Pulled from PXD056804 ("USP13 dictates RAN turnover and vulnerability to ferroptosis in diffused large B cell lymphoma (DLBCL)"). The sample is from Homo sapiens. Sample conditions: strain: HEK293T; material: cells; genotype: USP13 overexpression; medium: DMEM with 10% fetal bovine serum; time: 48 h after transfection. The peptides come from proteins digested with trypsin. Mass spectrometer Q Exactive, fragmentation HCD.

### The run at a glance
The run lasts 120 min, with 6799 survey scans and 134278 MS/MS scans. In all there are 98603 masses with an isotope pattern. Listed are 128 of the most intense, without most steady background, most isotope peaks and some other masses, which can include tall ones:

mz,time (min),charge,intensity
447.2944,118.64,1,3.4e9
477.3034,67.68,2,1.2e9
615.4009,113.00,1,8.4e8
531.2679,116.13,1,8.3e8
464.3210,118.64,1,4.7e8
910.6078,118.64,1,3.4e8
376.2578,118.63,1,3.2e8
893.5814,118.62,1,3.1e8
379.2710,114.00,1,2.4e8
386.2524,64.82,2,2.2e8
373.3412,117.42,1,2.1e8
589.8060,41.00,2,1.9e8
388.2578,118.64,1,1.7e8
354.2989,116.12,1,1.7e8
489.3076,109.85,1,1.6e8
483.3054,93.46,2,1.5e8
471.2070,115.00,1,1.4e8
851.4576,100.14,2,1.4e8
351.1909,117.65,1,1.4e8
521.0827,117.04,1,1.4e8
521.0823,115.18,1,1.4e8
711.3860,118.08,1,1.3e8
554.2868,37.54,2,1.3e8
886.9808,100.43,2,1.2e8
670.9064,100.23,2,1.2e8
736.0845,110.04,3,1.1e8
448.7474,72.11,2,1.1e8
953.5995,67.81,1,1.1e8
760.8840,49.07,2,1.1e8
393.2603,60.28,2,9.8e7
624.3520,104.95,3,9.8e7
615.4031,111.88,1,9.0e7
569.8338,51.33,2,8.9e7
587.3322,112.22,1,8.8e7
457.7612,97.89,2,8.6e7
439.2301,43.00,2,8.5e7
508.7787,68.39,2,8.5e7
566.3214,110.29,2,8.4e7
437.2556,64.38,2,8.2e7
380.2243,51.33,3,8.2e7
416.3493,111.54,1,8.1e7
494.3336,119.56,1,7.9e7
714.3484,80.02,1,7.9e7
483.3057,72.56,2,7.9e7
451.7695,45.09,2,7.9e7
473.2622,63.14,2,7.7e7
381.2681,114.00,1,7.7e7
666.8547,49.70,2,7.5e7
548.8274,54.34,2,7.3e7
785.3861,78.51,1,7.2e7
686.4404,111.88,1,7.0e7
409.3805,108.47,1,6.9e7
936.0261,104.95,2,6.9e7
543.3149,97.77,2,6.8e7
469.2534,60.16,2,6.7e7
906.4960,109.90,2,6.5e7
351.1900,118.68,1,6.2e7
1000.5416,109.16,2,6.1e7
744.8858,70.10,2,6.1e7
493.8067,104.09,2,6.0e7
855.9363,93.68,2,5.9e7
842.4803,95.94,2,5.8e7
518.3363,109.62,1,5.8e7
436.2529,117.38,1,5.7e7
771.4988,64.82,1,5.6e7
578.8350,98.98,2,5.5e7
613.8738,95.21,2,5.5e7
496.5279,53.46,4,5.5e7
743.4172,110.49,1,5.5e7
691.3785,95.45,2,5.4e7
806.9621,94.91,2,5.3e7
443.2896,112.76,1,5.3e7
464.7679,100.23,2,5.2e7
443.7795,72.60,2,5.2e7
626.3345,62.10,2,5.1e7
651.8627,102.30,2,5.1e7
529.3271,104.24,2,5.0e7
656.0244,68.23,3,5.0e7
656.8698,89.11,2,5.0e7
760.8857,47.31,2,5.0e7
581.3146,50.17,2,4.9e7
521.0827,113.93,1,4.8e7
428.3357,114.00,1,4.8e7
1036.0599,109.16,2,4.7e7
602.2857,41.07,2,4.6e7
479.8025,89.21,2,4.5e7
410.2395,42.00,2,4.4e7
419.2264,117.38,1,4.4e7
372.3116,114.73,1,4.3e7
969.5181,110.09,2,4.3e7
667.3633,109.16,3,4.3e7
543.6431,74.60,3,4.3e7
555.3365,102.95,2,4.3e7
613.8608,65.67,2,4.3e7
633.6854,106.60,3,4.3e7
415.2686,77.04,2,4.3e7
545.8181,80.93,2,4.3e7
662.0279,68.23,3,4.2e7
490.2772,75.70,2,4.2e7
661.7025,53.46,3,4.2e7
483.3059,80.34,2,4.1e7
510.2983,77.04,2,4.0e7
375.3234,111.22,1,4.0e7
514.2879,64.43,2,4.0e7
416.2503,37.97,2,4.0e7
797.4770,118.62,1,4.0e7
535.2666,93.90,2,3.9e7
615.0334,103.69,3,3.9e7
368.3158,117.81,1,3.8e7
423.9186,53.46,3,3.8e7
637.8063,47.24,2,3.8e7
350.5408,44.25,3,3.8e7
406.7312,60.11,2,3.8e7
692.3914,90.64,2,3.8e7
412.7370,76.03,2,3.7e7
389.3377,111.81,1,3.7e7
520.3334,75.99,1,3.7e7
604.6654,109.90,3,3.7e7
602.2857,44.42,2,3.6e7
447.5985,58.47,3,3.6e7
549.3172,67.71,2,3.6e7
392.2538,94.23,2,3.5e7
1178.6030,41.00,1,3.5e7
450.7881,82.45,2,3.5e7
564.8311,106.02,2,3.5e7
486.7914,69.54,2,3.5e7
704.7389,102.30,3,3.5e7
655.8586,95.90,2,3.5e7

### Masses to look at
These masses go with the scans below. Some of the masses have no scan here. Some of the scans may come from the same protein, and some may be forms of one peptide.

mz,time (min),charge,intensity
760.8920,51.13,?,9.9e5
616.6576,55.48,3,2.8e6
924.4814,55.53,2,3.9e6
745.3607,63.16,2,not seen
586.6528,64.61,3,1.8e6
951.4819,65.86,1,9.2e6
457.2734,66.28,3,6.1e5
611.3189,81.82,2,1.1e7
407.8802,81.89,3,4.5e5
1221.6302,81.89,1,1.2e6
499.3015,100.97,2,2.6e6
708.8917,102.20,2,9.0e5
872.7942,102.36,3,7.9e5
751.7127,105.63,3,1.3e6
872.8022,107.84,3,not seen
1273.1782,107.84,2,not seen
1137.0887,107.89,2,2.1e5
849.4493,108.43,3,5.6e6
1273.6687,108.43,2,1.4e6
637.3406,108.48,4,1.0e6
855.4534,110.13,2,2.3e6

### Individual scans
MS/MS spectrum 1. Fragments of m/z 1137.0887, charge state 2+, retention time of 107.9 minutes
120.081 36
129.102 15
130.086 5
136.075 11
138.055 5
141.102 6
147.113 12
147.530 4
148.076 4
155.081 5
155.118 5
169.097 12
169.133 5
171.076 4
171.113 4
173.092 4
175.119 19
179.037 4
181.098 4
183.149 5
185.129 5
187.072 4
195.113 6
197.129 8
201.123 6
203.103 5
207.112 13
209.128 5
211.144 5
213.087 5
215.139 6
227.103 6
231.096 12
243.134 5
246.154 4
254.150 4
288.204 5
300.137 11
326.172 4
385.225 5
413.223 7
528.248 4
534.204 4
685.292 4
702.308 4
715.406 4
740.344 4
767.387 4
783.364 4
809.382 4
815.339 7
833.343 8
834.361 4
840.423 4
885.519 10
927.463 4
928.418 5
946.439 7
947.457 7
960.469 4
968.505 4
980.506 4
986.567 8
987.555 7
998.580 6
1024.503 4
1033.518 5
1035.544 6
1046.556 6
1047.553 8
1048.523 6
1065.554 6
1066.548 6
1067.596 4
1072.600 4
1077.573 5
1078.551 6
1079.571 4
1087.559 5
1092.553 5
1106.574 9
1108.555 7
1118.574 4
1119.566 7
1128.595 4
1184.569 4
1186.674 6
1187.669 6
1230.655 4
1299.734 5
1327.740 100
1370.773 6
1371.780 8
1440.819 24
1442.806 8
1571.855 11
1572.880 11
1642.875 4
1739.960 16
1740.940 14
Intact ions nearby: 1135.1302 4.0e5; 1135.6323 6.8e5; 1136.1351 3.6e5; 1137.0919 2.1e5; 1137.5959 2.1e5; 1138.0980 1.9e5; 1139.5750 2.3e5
Peak annotations:
175.119	y1 +R
715.406	y7
885.519	y9 +GL
998.580	y10 +I
1327.740	y13 +PTM
1440.819	y14 +L
1571.855	y15 +M
1642.875	y16 +A
1739.960	y17 +P
231.096	b2 +TQ(+0.98)
534.204	b5 +TSD
702.308	b7 +PA
833.343	b8 +M
385.225	y4-NH3
213.087	b2-H2O
815.339	b8-H2O
928.418	b9-H2O
203.103	a2
300.137	internal PAM
413.223	internal PAML
Peptide call: TQ(+0.98)TSDPAMLPTMIGLLAEAGVR 0.90

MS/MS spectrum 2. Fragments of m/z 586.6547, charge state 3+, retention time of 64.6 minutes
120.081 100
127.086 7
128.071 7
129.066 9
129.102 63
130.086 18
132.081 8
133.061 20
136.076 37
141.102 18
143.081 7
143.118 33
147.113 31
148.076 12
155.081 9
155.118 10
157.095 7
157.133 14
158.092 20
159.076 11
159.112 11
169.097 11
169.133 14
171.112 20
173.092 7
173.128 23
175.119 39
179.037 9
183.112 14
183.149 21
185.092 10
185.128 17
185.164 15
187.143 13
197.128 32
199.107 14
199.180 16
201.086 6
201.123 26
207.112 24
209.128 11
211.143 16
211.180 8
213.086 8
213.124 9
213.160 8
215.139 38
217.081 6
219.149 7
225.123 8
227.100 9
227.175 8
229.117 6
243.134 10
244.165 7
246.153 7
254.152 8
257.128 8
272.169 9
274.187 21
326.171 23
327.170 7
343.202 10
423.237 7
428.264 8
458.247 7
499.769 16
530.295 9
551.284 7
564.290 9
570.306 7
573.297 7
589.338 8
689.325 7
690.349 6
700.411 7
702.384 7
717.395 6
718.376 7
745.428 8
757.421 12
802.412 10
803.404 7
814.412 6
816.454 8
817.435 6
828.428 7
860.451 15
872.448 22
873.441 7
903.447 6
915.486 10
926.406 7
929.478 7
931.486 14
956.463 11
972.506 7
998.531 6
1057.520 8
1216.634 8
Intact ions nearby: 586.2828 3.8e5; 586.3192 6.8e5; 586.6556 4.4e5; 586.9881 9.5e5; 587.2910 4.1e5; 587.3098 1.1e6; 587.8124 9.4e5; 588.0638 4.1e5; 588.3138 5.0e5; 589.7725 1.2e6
Peak annotations:
147.113	y1 +K
915.486	y8
458.247	y8²⁺
972.506	y9 +G
564.290	b12²⁺
130.086	y1-NH3
Peptide call: KNLQSTGGGRGALQNQ(+0.98)K 0.15; else KNLQSTGGGRGALQ(+0.98)NQK 0.10; else KNLQSTGGGRGALQNQK via the M+1 peak 0.10; else something else 0.65

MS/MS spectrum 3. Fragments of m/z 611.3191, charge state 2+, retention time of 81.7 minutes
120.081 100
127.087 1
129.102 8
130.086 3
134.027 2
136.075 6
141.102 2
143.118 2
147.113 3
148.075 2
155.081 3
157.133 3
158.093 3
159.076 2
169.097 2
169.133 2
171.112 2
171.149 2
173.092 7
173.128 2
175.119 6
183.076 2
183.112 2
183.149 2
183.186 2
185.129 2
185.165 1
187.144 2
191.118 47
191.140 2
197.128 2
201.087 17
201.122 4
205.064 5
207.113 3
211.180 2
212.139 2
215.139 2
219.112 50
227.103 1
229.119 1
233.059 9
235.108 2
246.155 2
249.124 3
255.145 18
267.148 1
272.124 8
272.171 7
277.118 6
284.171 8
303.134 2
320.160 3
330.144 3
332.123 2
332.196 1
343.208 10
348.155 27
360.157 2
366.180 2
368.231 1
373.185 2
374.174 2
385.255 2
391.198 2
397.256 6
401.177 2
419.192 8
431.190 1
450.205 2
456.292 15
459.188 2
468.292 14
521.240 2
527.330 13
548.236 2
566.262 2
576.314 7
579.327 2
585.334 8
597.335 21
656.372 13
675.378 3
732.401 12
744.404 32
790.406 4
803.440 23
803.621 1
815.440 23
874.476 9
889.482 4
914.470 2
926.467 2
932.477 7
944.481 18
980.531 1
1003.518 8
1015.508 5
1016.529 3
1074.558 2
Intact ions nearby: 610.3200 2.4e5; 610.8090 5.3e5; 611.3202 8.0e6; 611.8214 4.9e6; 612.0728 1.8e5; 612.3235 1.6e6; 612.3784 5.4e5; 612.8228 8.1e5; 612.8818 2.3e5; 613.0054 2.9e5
Peak annotations:
246.155	y2 +RA
343.208	y3 +P
456.292	y4 +I
527.330	y5 +A
656.372	y6 +E
803.440	y7 +F
874.476	y8 +A
1003.518	y9 +E
1074.558	y10 +A
219.112	b2 +FA
348.155	b3 +E
419.192	b4 +A
566.262	b5 +F
330.144	b3-H2O
401.177	b4-H2O
191.118	a2
320.160	a3
391.198	a4
157.133	internal AI-CO
173.092	internal AE-CO
183.076	internal AE-H2O
185.129	internal AI
201.087	internal AE
249.124	internal FE-CO
272.124	internal AEA
277.118	internal FE
120.081	immonium F
Peptide call: FAEAFEAIPRA 0.99

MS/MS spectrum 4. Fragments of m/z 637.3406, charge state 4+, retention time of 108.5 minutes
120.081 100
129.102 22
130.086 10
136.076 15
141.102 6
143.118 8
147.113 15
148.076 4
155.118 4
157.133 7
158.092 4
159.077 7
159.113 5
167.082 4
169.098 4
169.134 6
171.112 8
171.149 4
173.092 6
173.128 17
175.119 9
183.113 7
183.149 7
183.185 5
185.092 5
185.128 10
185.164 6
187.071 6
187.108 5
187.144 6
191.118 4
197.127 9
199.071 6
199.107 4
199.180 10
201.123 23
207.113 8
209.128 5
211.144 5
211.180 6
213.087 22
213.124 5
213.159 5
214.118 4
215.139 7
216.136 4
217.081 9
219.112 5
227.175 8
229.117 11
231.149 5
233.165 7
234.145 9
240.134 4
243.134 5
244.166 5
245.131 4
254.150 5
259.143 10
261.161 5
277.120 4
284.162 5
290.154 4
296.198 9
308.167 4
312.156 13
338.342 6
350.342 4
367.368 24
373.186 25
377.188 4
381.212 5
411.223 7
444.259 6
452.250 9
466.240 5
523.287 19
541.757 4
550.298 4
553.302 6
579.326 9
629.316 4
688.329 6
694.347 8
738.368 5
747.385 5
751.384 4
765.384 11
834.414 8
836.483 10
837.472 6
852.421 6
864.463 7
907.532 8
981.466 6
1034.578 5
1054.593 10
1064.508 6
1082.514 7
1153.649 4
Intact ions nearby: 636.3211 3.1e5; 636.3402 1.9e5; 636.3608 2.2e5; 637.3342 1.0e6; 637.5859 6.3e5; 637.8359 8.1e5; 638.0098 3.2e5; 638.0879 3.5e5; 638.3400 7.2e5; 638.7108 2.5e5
Peak annotations:
147.113	y1 +K
234.145	y2 +S
381.212	y3 +F
452.250	y4 +A
523.287	y5 +A
836.483	y8 +SIL
907.532	y9 +A
1054.593	y10 +F
1153.649	y11 +V
171.112	b2 +GI
308.167	b3 +H
466.240	b5 +SA
579.326	b6 +I
694.347	b7 +D
765.384	b8 +A
852.421	b9 +S
981.466	b10 +Q(+0.98)
1082.514	b11 +T
541.757	b11²⁺
129.102	y1-H2O
130.086	y1-NH3
216.136	y2-H2O
377.188	b4-H2O
747.385	b8-H2O
834.414	b9-H2O
1064.508	b11-H2O
688.329	b14-H2O²⁺
738.368	b15-NH3²⁺
143.118	a2
312.156	internal PDV
411.223	internal PDVV
120.081	immonium F
Peptide call: GIHSAIDASQ(+0.98)TPDVVFASILAAFSK 0.95

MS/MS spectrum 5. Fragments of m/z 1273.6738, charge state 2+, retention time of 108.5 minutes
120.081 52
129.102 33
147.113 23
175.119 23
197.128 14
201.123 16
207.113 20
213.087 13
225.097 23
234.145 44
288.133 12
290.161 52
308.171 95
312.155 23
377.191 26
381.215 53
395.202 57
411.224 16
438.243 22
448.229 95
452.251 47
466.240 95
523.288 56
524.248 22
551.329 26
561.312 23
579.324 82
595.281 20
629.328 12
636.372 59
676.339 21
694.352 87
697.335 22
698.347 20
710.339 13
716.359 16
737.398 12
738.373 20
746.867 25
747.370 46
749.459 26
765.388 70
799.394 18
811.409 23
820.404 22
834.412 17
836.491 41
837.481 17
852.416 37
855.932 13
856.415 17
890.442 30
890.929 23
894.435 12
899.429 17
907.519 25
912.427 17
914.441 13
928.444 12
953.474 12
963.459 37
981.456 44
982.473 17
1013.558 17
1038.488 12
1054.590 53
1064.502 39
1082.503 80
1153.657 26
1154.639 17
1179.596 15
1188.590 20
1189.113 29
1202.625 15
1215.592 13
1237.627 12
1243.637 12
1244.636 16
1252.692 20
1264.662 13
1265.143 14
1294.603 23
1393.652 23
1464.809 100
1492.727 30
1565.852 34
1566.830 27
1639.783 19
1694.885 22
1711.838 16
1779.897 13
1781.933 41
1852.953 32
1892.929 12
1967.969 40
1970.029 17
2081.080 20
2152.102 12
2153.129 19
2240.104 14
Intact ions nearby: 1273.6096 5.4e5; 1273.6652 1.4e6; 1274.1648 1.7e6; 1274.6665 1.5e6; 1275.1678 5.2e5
The same neutral mass as scan 4, in a different charge state and at about the same time. Recurring here: scan 4's y2, y3, y4, y5, y8, y9, y10 and y11.
Peak annotations:
147.113	y1 +K
234.145	y2 +S
381.215	y3 +F
452.251	y4 +A
523.288	y5 +A
636.372	y6 +L
749.459	y7 +I
836.491	y8 +S
907.519	y9 +A
1054.590	y10 +F
1153.657	y11 +V
1464.809	y14 +PDV
1565.852	y15 +T
1694.885	y16 +Q(+0.98)
1781.933	y17 +S
1852.953	y18 +A
1967.969	y19 +D
2081.080	y20 +I
2152.102	y21 +A
1188.590	y23²⁺ +HS
308.171	b3 +GIH
395.202	b4 +S
466.240	b5 +A
579.324	b6 +I
694.352	b7 +D
765.388	b8 +A
852.416	b9 +S
981.456	b10 +Q(+0.98)
1082.503	b11 +T
1294.603	b13 +PD
1393.652	b14 +V
697.335	b14²⁺
1492.727	b15 +V
746.867	b15²⁺
1639.783	b16 +F
820.404	b16²⁺
855.932	b17²⁺ +A
899.429	b18²⁺ +S
129.102	y1-H2O
1179.596	y23-H2O²⁺
290.161	b3-H2O
377.191	b4-H2O
448.229	b5-H2O
561.312	b6-H2O
676.339	b7-H2O
747.370	b8-H2O
834.412	b9-H2O
963.459	b10-H2O
1064.502	b11-H2O
811.409	b16-H2O²⁺
890.442	b18-H2O²⁺
890.929	b18-NH3²⁺
1892.929	b19-H2O
438.243	a5
551.329	a6
737.398	a8
953.474	a10
1264.662	precursor-H2O²⁺
1265.143	precursor-NH3²⁺
201.123	internal SI
213.087	internal PD
225.097	internal HS
312.155	internal PDV
411.224	internal PDVV
629.328	internal PDVVFA
120.081	immonium F
Peptide call: GIHSAIDASQ(+0.98)TPDVVFASILAAFSK 0.99

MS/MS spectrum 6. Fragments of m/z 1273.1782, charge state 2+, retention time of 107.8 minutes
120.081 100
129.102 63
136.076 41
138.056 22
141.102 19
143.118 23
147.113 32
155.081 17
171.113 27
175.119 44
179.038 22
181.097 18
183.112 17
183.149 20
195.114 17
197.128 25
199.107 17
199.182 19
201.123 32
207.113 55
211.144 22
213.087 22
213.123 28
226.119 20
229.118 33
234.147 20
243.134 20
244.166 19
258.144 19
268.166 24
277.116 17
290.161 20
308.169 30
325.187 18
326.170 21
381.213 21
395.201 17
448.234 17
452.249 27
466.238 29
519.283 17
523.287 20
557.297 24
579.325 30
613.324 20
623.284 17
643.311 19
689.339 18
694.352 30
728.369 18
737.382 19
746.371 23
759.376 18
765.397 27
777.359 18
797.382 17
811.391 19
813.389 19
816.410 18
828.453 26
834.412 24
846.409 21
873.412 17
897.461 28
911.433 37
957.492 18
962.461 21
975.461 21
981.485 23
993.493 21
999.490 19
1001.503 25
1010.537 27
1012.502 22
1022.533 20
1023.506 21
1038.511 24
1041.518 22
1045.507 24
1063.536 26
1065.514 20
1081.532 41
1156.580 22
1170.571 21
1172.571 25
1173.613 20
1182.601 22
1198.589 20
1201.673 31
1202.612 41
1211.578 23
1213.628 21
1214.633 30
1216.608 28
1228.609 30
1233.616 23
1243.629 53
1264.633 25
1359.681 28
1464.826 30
Against scan 5, the neutral mass is about 0.99 Da lighter. Recurring here: scan 5's b7, b8, y1, y2, y3, y4, y5 and y14. Moved by the same mass, divided by the ion's charge: that scan's b11 to 1081.532, b15²⁺ to 746.371.
Peak annotations:
147.113	y1 +K
234.147	y2 +S
381.213	y3 +F
452.249	y4 +A
523.287	y5 +A
1464.826	y14
171.113	b2 +GI
308.169	b3 +H
395.201	b4 +S
466.238	b5 +A
579.325	b6 +I
694.352	b7 +D
765.397	b8 +A
1081.532	b11 +SQT
746.371	b15²⁺
1156.580	b23²⁺
129.102	y1-H2O
290.161	b3-H2O
448.234	b5-H2O
834.412	b9-H2O
962.461	b10-H2O
1063.536	b11-H2O
737.382	b15-H2O²⁺
811.391	b16-NH3²⁺
846.409	b17-H2O²⁺
143.118	a2
1264.633	precursor-NH3²⁺
120.081	immonium F
Peptide call: GIHSAIDASQTPDVVFASILAAFSK 0.99

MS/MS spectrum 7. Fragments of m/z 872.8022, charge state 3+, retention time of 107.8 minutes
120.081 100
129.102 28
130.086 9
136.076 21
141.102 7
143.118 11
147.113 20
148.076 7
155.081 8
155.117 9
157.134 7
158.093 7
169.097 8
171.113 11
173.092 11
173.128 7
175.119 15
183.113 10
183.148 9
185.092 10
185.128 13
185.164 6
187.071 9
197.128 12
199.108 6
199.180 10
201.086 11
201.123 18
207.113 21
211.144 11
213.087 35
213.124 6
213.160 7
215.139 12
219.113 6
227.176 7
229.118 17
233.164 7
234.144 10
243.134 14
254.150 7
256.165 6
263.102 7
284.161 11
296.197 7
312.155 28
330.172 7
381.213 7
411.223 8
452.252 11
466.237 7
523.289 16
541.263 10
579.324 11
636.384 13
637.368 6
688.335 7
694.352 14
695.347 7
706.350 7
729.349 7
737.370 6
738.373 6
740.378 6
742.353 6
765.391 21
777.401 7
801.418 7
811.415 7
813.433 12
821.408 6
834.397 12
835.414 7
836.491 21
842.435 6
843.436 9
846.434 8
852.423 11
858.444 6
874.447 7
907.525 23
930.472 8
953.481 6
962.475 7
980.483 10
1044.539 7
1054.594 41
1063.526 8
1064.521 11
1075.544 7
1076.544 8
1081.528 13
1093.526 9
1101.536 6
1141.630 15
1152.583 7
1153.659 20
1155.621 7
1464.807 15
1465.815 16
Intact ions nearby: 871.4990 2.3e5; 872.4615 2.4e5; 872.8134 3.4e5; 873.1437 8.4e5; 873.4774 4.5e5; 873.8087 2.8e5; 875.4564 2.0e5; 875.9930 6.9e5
Relative to scan 6, this peptide measures about 71.04 Da heavier. Shared peaks include that scan's b2, b5, b6, b7, b8 and b11. Shifted by that mass: that scan's y3 to 452.252 (y4 here), y4 to 523.289 (y5 here).
Peak annotations:
452.252	y4
523.289	y5 +A
907.525	y9
171.113	b2 +GI
466.237	b5 +HSA
579.324	b6 +I
694.352	b7 +D
765.391	b8 +A
852.423	b9 +S
980.483	b10 +Q
1081.528	b11 +T
541.263	b11²⁺
201.123	y2-NH3
962.475	b10-H2O
1063.526	b11-H2O
688.335	b14-NH3²⁺
737.370	b15-H2O²⁺
846.434	b17-H2O²⁺
143.118	a2
256.165	internal LAA
312.155	internal PDV
411.223	internal PDVV
120.081	immonium F
Peptide call: GIHSAIDASQTPDVVFASILAAFSKA 0.90

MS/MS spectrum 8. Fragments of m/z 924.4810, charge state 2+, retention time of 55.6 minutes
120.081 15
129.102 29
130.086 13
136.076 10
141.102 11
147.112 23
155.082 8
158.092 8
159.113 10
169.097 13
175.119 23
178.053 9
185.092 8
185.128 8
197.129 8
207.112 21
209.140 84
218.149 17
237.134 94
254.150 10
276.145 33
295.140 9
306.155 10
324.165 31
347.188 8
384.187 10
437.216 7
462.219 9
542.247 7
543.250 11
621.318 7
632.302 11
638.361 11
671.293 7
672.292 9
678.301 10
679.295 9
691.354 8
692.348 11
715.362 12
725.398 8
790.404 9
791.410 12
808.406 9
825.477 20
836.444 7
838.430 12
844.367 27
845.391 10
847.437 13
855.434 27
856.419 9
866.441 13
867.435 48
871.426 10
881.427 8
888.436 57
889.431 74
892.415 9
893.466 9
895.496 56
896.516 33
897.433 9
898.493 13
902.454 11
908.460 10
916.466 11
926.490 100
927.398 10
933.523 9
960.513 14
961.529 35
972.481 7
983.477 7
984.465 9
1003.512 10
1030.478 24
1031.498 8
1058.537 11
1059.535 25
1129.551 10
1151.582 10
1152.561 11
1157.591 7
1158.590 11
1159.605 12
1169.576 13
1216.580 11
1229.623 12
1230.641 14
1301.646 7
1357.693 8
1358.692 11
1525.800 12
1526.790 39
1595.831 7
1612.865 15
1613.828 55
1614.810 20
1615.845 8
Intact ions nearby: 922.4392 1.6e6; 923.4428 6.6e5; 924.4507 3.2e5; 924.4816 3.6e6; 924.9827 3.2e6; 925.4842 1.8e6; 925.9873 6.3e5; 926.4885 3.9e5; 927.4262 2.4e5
Peak annotations:
147.112	y1 +K
218.149	y2 +A
347.188	y3 +E
462.219	y4 +D
678.301	y6 +SE
888.436	y8 +PL
1058.537	y10 +GI
1157.591	y11 +V
237.134	b2 +HV
324.165	b3 +S
691.354	b8
847.437	b10 +VG
960.513	b11 +I
129.102	y1-H2O
130.086	y1-NH3
306.155	b3-H2O
209.140	a2
542.247	internal PLSED
Peptide call: HVSPAGAAVGIPLSEDEAK 0.99

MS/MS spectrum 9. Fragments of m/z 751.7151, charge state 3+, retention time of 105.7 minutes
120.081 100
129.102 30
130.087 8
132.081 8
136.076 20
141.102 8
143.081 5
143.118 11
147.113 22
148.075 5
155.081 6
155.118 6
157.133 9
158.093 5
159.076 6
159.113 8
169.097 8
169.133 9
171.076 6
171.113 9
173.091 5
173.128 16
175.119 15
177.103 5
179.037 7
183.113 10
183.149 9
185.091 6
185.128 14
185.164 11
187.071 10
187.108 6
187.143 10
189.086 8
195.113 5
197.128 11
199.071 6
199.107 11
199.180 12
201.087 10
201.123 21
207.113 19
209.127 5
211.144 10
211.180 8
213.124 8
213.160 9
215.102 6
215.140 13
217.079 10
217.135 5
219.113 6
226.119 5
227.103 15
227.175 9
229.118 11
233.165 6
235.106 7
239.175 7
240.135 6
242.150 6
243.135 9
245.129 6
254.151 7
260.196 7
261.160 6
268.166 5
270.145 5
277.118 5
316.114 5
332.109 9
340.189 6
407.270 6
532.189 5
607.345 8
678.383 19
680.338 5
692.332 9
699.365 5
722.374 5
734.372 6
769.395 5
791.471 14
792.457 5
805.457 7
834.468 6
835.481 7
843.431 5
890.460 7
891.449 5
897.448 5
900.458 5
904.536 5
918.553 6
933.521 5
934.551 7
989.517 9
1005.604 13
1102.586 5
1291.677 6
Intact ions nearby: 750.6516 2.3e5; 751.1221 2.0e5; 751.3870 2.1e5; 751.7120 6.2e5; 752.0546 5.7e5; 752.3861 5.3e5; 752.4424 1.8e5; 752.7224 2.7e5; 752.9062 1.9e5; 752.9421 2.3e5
Peak annotations:
147.113	y1 +K
260.196	y2 +L
407.270	y3 +F
607.345	y5 +AE
678.383	y6 +A
791.471	y7 +L
904.536	y8 +L
1005.604	y9 +T
217.079	b2 +SQ(+0.98)
332.109	b3 +D
532.189	b5 +AE
129.102	y1-H2O
130.087	y1-NH3
199.071	b2-H2O
189.086	a2
316.114	internal Q(+0.98)DA
120.081	immonium F
Peptide call: SQ(+0.98)DAEVGDGTTSVTLLAAEFLK 0.95

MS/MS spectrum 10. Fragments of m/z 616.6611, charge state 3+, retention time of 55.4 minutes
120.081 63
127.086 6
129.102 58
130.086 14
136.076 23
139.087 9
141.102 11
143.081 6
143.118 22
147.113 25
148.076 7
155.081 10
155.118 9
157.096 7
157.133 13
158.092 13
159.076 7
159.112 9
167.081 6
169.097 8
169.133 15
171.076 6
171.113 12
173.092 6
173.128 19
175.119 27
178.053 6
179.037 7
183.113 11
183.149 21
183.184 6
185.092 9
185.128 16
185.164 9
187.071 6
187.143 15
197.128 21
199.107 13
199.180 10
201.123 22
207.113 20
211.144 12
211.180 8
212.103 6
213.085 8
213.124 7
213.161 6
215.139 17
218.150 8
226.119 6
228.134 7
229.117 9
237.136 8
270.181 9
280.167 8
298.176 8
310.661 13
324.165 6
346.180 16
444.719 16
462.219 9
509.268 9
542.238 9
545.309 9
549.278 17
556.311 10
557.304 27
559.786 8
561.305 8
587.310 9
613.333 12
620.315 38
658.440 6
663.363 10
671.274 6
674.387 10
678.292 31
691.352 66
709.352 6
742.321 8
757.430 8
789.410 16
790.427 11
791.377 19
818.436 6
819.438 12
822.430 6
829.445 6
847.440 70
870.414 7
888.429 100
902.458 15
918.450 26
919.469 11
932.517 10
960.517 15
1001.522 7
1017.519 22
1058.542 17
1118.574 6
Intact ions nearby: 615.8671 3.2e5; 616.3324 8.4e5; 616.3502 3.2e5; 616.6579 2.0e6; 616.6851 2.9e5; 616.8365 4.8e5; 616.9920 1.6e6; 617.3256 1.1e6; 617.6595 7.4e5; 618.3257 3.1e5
Same neutral mass as scan 8, at another charge and at about the same time. Recurring here: that scan's b10, b11, y1, y2, y4, y6, y8 and y10.
Peak annotations:
147.113	y1 +K
218.150	y2 +A
462.219	y4 +DE
678.292	y6 +SE
791.377	y7 +L
888.429	y8 +P
444.719	y8²⁺
1001.522	y9 +I
1058.542	y10 +G
237.136	b2 +HV
324.165	b3 +S
549.278	b6 +PAG
620.315	b7 +A
310.661	b7²⁺
691.352	b8 +A
346.180	b8²⁺
790.427	b9 +V
847.440	b10 +G
960.517	b11 +I
129.102	y1-H2O
130.086	y1-NH3
201.123	y2-NH3
870.414	y8-H2O
226.119	internal PAG
228.134	internal AVG
270.181	internal VGI
280.167	internal PLS-H2O
298.176	internal PLS
Peptide call: HVSPAGAAVGIPLSEDEAK 0.99

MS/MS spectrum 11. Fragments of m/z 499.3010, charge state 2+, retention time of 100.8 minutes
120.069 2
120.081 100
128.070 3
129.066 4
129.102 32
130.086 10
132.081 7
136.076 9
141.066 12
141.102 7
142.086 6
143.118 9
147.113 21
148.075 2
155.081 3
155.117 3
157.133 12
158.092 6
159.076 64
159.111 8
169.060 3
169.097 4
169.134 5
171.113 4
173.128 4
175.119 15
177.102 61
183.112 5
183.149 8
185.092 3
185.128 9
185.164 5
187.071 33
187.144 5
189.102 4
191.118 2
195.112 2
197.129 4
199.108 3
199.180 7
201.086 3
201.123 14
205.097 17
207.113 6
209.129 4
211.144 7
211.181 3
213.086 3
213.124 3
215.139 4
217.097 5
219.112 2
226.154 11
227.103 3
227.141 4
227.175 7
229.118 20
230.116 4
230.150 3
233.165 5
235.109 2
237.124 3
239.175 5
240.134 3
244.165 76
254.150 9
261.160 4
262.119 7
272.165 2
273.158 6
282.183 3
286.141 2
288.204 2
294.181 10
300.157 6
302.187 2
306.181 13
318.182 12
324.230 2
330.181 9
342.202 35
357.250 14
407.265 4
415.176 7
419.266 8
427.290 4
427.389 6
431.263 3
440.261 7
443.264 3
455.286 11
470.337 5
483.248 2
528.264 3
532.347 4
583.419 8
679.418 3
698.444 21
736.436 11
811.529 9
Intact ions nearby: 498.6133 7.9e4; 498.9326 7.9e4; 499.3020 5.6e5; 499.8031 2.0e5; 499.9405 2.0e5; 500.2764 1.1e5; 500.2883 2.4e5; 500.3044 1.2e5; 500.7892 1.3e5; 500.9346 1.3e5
Peak annotations:
147.113	y1 +K
244.165	y2 +P
357.250	y3 +L
470.337	y4 +L
583.419	y5 +L
698.444	y6 +D
811.529	y7 +L
187.071	b2 +N(+0.98)A
300.157	b3 +L
528.264	b5 +DL
129.102	y1-H2O
130.086	y1-NH3
226.154	y2-H2O
227.141	y2-NH3
169.060	b2-H2O
159.076	a2
324.230	internal LLP
342.202	internal LDL
455.286	internal LDLL
Peptide call: N(+0.98)ALDLLLPK 0.99

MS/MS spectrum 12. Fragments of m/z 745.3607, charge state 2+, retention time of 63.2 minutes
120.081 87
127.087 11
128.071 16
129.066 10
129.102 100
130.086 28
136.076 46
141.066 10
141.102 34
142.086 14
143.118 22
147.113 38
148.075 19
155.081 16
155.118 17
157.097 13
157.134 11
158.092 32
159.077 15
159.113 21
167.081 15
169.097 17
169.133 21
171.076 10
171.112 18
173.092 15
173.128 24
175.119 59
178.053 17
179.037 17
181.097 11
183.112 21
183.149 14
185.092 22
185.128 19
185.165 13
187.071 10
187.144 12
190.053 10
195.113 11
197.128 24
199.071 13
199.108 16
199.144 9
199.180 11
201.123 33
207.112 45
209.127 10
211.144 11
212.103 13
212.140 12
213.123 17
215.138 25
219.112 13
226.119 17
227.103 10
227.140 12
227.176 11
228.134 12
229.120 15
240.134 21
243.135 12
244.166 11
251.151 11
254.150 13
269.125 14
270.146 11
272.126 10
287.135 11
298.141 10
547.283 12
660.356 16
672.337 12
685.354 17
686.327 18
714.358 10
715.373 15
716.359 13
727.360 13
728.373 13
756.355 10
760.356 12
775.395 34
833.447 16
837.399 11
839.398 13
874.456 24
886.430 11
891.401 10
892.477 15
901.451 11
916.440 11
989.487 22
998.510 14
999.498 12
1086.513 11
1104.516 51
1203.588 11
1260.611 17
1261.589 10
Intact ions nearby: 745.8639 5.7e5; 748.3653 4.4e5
Peak annotations:
175.119	y1 +R
547.283	y5
775.395	y7 +DL
874.456	y8 +V
989.487	y9 +N(+0.98)
1104.516	y10 +D
1203.588	y11 +V
1260.611	y12 +G
129.066	b2 +AG
287.135	b4 +TG
158.092	y1-NH3
1086.513	y10-H2O
212.103	b3-H2O
269.125	b4-H2O
Peptide call: AGTGVDN(+0.98)VDLEAATR 0.99

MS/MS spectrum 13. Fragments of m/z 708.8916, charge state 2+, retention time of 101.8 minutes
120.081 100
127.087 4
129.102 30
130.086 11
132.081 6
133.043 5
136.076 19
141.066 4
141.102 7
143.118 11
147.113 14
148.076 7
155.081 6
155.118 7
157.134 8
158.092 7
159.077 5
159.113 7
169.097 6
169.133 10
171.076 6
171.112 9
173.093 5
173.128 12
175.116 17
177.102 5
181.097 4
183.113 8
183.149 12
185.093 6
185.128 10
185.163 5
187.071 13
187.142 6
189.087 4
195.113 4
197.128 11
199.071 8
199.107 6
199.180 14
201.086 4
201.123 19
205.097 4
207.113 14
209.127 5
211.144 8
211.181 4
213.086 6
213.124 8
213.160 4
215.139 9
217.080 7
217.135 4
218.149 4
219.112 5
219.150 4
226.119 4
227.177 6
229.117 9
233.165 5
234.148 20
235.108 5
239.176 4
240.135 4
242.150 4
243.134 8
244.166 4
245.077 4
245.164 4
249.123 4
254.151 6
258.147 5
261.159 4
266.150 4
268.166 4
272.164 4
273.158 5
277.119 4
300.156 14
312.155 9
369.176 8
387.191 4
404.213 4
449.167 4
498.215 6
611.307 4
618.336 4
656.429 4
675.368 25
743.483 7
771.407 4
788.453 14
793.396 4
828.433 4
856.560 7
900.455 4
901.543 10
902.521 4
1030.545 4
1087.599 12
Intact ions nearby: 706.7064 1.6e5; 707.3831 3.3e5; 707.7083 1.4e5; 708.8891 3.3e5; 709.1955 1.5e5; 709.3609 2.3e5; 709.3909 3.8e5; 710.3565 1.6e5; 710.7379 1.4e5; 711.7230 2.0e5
Peak annotations:
147.113	y1 +K
218.149	y2 +A
404.213	y4 +N(+0.98)A
618.336	y6 +TL
675.368	y7 +G
788.453	y8 +I
901.543	y9 +L
1087.599	y11 +GE
217.080	b2 +Q(+0.98)S
387.191	b4 +LG
900.455	b9
129.102	y1-H2O
130.086	y1-NH3
201.123	y2-NH3
272.164	y3-NH3
199.071	b2-H2O
312.155	b3-H2O
369.176	b4-H2O
498.215	b5-H2O
611.307	b6-H2O
189.087	a2
240.135	internal SLG-H2O
258.147	internal SLG
300.156	internal LGE
Peptide call: Q(+0.98)SLGELIGTLN(+0.98)AAK 0.98

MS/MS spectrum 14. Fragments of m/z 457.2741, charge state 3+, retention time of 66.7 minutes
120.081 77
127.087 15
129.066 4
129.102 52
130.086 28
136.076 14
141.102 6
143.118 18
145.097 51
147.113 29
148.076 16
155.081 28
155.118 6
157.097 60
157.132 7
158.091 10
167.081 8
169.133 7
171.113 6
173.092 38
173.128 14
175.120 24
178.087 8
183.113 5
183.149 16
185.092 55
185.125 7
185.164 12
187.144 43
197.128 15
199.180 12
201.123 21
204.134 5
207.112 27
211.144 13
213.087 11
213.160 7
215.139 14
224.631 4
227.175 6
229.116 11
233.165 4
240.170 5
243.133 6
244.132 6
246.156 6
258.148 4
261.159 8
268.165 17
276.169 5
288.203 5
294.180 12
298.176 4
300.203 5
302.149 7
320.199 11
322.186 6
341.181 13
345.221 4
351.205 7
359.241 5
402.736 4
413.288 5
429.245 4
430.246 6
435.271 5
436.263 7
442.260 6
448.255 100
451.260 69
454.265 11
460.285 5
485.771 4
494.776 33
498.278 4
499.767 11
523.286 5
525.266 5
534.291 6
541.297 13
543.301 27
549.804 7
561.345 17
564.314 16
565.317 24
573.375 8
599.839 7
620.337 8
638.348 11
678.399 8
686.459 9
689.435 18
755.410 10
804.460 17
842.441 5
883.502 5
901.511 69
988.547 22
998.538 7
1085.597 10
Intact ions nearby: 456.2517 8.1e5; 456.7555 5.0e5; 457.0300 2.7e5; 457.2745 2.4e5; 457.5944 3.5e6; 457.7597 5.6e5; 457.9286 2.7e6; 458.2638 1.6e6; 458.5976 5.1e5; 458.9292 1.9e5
Peak annotations:
175.120	y1 +R
288.203	y2 +L
901.511	y8
451.260	y8²⁺
988.547	y9 +S
494.776	y9²⁺
1085.597	y10 +P
543.301	y10²⁺
158.091	y1-NH3
883.502	y8-H2O
485.771	y9-H2O²⁺
534.291	y10-H2O²⁺
Peptide call: KRPSDVQSALLR 0.35; else something else 0.65
Probably mixed in: ATLPSPDKLPGFK [z=3] - y1 147.113, b2 173.092, y2 294.180, y3 351.205, y4 448.255, y5 561.345, y6 689.435, y7 804.460

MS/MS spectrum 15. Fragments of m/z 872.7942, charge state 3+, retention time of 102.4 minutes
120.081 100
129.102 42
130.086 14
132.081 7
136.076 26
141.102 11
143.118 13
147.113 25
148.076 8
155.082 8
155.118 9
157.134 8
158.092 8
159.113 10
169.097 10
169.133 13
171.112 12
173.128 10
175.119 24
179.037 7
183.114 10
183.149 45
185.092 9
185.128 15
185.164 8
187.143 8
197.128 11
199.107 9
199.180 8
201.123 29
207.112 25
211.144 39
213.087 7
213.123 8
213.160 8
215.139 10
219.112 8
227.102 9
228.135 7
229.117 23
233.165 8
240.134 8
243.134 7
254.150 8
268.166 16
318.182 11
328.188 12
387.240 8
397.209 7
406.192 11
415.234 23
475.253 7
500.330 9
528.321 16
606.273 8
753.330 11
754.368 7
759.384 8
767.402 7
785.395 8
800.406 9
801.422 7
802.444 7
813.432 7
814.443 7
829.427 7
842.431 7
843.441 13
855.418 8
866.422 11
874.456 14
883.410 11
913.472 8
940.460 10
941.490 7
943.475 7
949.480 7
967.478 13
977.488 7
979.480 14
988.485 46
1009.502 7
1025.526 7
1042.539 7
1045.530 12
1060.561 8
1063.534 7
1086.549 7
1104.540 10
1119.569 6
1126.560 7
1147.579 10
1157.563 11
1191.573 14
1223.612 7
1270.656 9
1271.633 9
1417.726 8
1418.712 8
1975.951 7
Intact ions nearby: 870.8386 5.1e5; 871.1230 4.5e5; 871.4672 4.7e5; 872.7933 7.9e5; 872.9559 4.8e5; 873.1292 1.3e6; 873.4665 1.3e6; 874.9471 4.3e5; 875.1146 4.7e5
Peak annotations:
147.113	y1 +K
406.192	y4 +SGN(+0.98)
606.273	y6 +AE
753.330	y7 +F
866.422	y8 +L
967.478	y9 +T
1104.540	y10 +H
1191.573	y11 +S
883.410	y17²⁺
1975.951	y19 +PL
988.485	y19²⁺
211.144	b2 +IP
528.321	b5 +IGF
129.102	y1-H2O
130.086	y1-NH3
949.480	y9-H2O
979.480	y19-H2O²⁺
183.149	a2
268.166	internal PIG
318.182	internal IGF
397.209	internal PLGE
415.234	internal PIGF
120.081	immonium F
Peptide call: IPIGFIPLGETSSLSHTLFAESGN(+0.98)K 0.90

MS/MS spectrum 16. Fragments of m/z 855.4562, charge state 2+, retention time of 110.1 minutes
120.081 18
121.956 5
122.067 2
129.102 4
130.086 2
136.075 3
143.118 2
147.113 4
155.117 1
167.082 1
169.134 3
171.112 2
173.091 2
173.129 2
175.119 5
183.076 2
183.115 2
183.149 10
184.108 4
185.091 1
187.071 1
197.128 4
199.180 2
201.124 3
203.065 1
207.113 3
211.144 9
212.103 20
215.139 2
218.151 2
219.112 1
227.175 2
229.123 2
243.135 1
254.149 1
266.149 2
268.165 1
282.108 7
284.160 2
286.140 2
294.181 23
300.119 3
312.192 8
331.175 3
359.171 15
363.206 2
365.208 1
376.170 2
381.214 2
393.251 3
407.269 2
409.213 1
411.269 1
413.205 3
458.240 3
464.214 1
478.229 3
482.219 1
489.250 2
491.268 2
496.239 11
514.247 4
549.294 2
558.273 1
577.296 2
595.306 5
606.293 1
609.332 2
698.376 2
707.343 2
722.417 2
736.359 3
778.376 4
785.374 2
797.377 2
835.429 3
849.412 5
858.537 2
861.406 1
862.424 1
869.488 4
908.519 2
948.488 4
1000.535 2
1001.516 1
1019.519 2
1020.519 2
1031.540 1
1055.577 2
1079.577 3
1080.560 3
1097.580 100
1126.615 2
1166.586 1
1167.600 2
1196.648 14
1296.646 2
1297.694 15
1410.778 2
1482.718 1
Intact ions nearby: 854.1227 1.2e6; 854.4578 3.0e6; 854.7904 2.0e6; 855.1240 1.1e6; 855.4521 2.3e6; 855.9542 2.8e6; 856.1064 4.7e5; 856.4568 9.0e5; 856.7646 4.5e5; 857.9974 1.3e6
Peak annotations:
175.119	y1 +R
609.332	y5
722.417	y6 +L
869.488	y7 +F
1000.535	y8 +M
1097.580	y9 +P
549.294	y9²⁺
1196.648	y10 +V
1297.694	y11 +T
1410.778	y12 +L
203.065	b2 +N(+0.98)S
300.119	b3 +P
413.205	b4 +L
514.247	b5 +T
1079.577	y9-H2O
1080.560	y9-NH3
282.108	b3-H2O
496.239	b5-H2O
595.306	b6-H2O
167.082	internal SP-H2O
169.134	internal VP-CO
173.129	internal TV-CO
183.149	internal PL-CO
185.091	internal SP
197.128	internal VP
201.124	internal TV
211.144	internal PL
215.139	internal LT
294.181	internal PLT-H2O
312.192	internal PLT
376.170	internal PMF
489.250	internal PMFL
120.081	immonium F
Peptide call: N(+0.98)SPLTVPMFLSLFSR 0.98

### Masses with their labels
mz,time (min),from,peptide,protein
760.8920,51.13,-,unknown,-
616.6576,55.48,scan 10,HVSPAGAAVGIPLSEDEAK,ATIC
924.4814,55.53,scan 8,HVSPAGAAVGIPLSEDEAK,ATIC
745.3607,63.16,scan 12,AGTGVDN(+0.98)VDLEAATR,PHGDH
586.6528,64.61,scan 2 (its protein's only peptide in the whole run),KNLQSTGGGRGALQNQ(+0.98)K (only a guess),"GRIN1, if the peptide is right (rests on one peptide)"
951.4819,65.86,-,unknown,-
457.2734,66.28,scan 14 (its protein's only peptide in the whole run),KRPSDVQSALLR (only a guess),"DENND6B, if the peptide is right (rests on one peptide)"
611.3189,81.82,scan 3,FAEAFEAIPRA,CCT8
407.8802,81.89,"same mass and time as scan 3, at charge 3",FAEAFEAIPRA,CCT8
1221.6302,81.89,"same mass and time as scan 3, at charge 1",FAEAFEAIPRA,CCT8
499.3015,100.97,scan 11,N(+0.98)ALDLLLPK,ADSL
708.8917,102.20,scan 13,Q(+0.98)SLGELIGTLN(+0.98)AAK,TPI1
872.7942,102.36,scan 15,IPIGFIPLGETSSLSHTLFAESGN(+0.98)K,AGK
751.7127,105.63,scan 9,SQ(+0.98)DAEVGDGTTSVTLLAAEFLK,CCT7
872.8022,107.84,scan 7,GIHSAIDASQTPDVVFASILAAFSKA,AK2
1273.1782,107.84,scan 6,GIHSAIDASQTPDVVFASILAAFSK,AK2
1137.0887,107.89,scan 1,TQ(+0.98)TSDPAMLPTMIGLLAEAGVR,PHGDH
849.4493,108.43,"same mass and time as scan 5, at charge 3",GIHSAIDASQ(+0.98)TPDVVFASILAAFSK,AK2
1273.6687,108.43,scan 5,GIHSAIDASQ(+0.98)TPDVVFASILAAFSK,AK2
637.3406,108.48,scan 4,GIHSAIDASQ(+0.98)TPDVVFASILAAFSK,AK2
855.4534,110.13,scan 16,N(+0.98)SPLTVPMFLSLFSR,MYBBP1A

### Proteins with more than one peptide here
- Scans 1 and 12: 2 peptides of D-3-phosphoglycerate dehydrogenase (PHGDH, O43175). These scans cover residues 76-90 and 470-491 of its 533 residues.
- Scans 4, 5, 6 and 7: 2 peptides of Adenylate kinase 2, mitochondrial (AK2, P54819). These scans cover residues 205-230 of its 239 residues.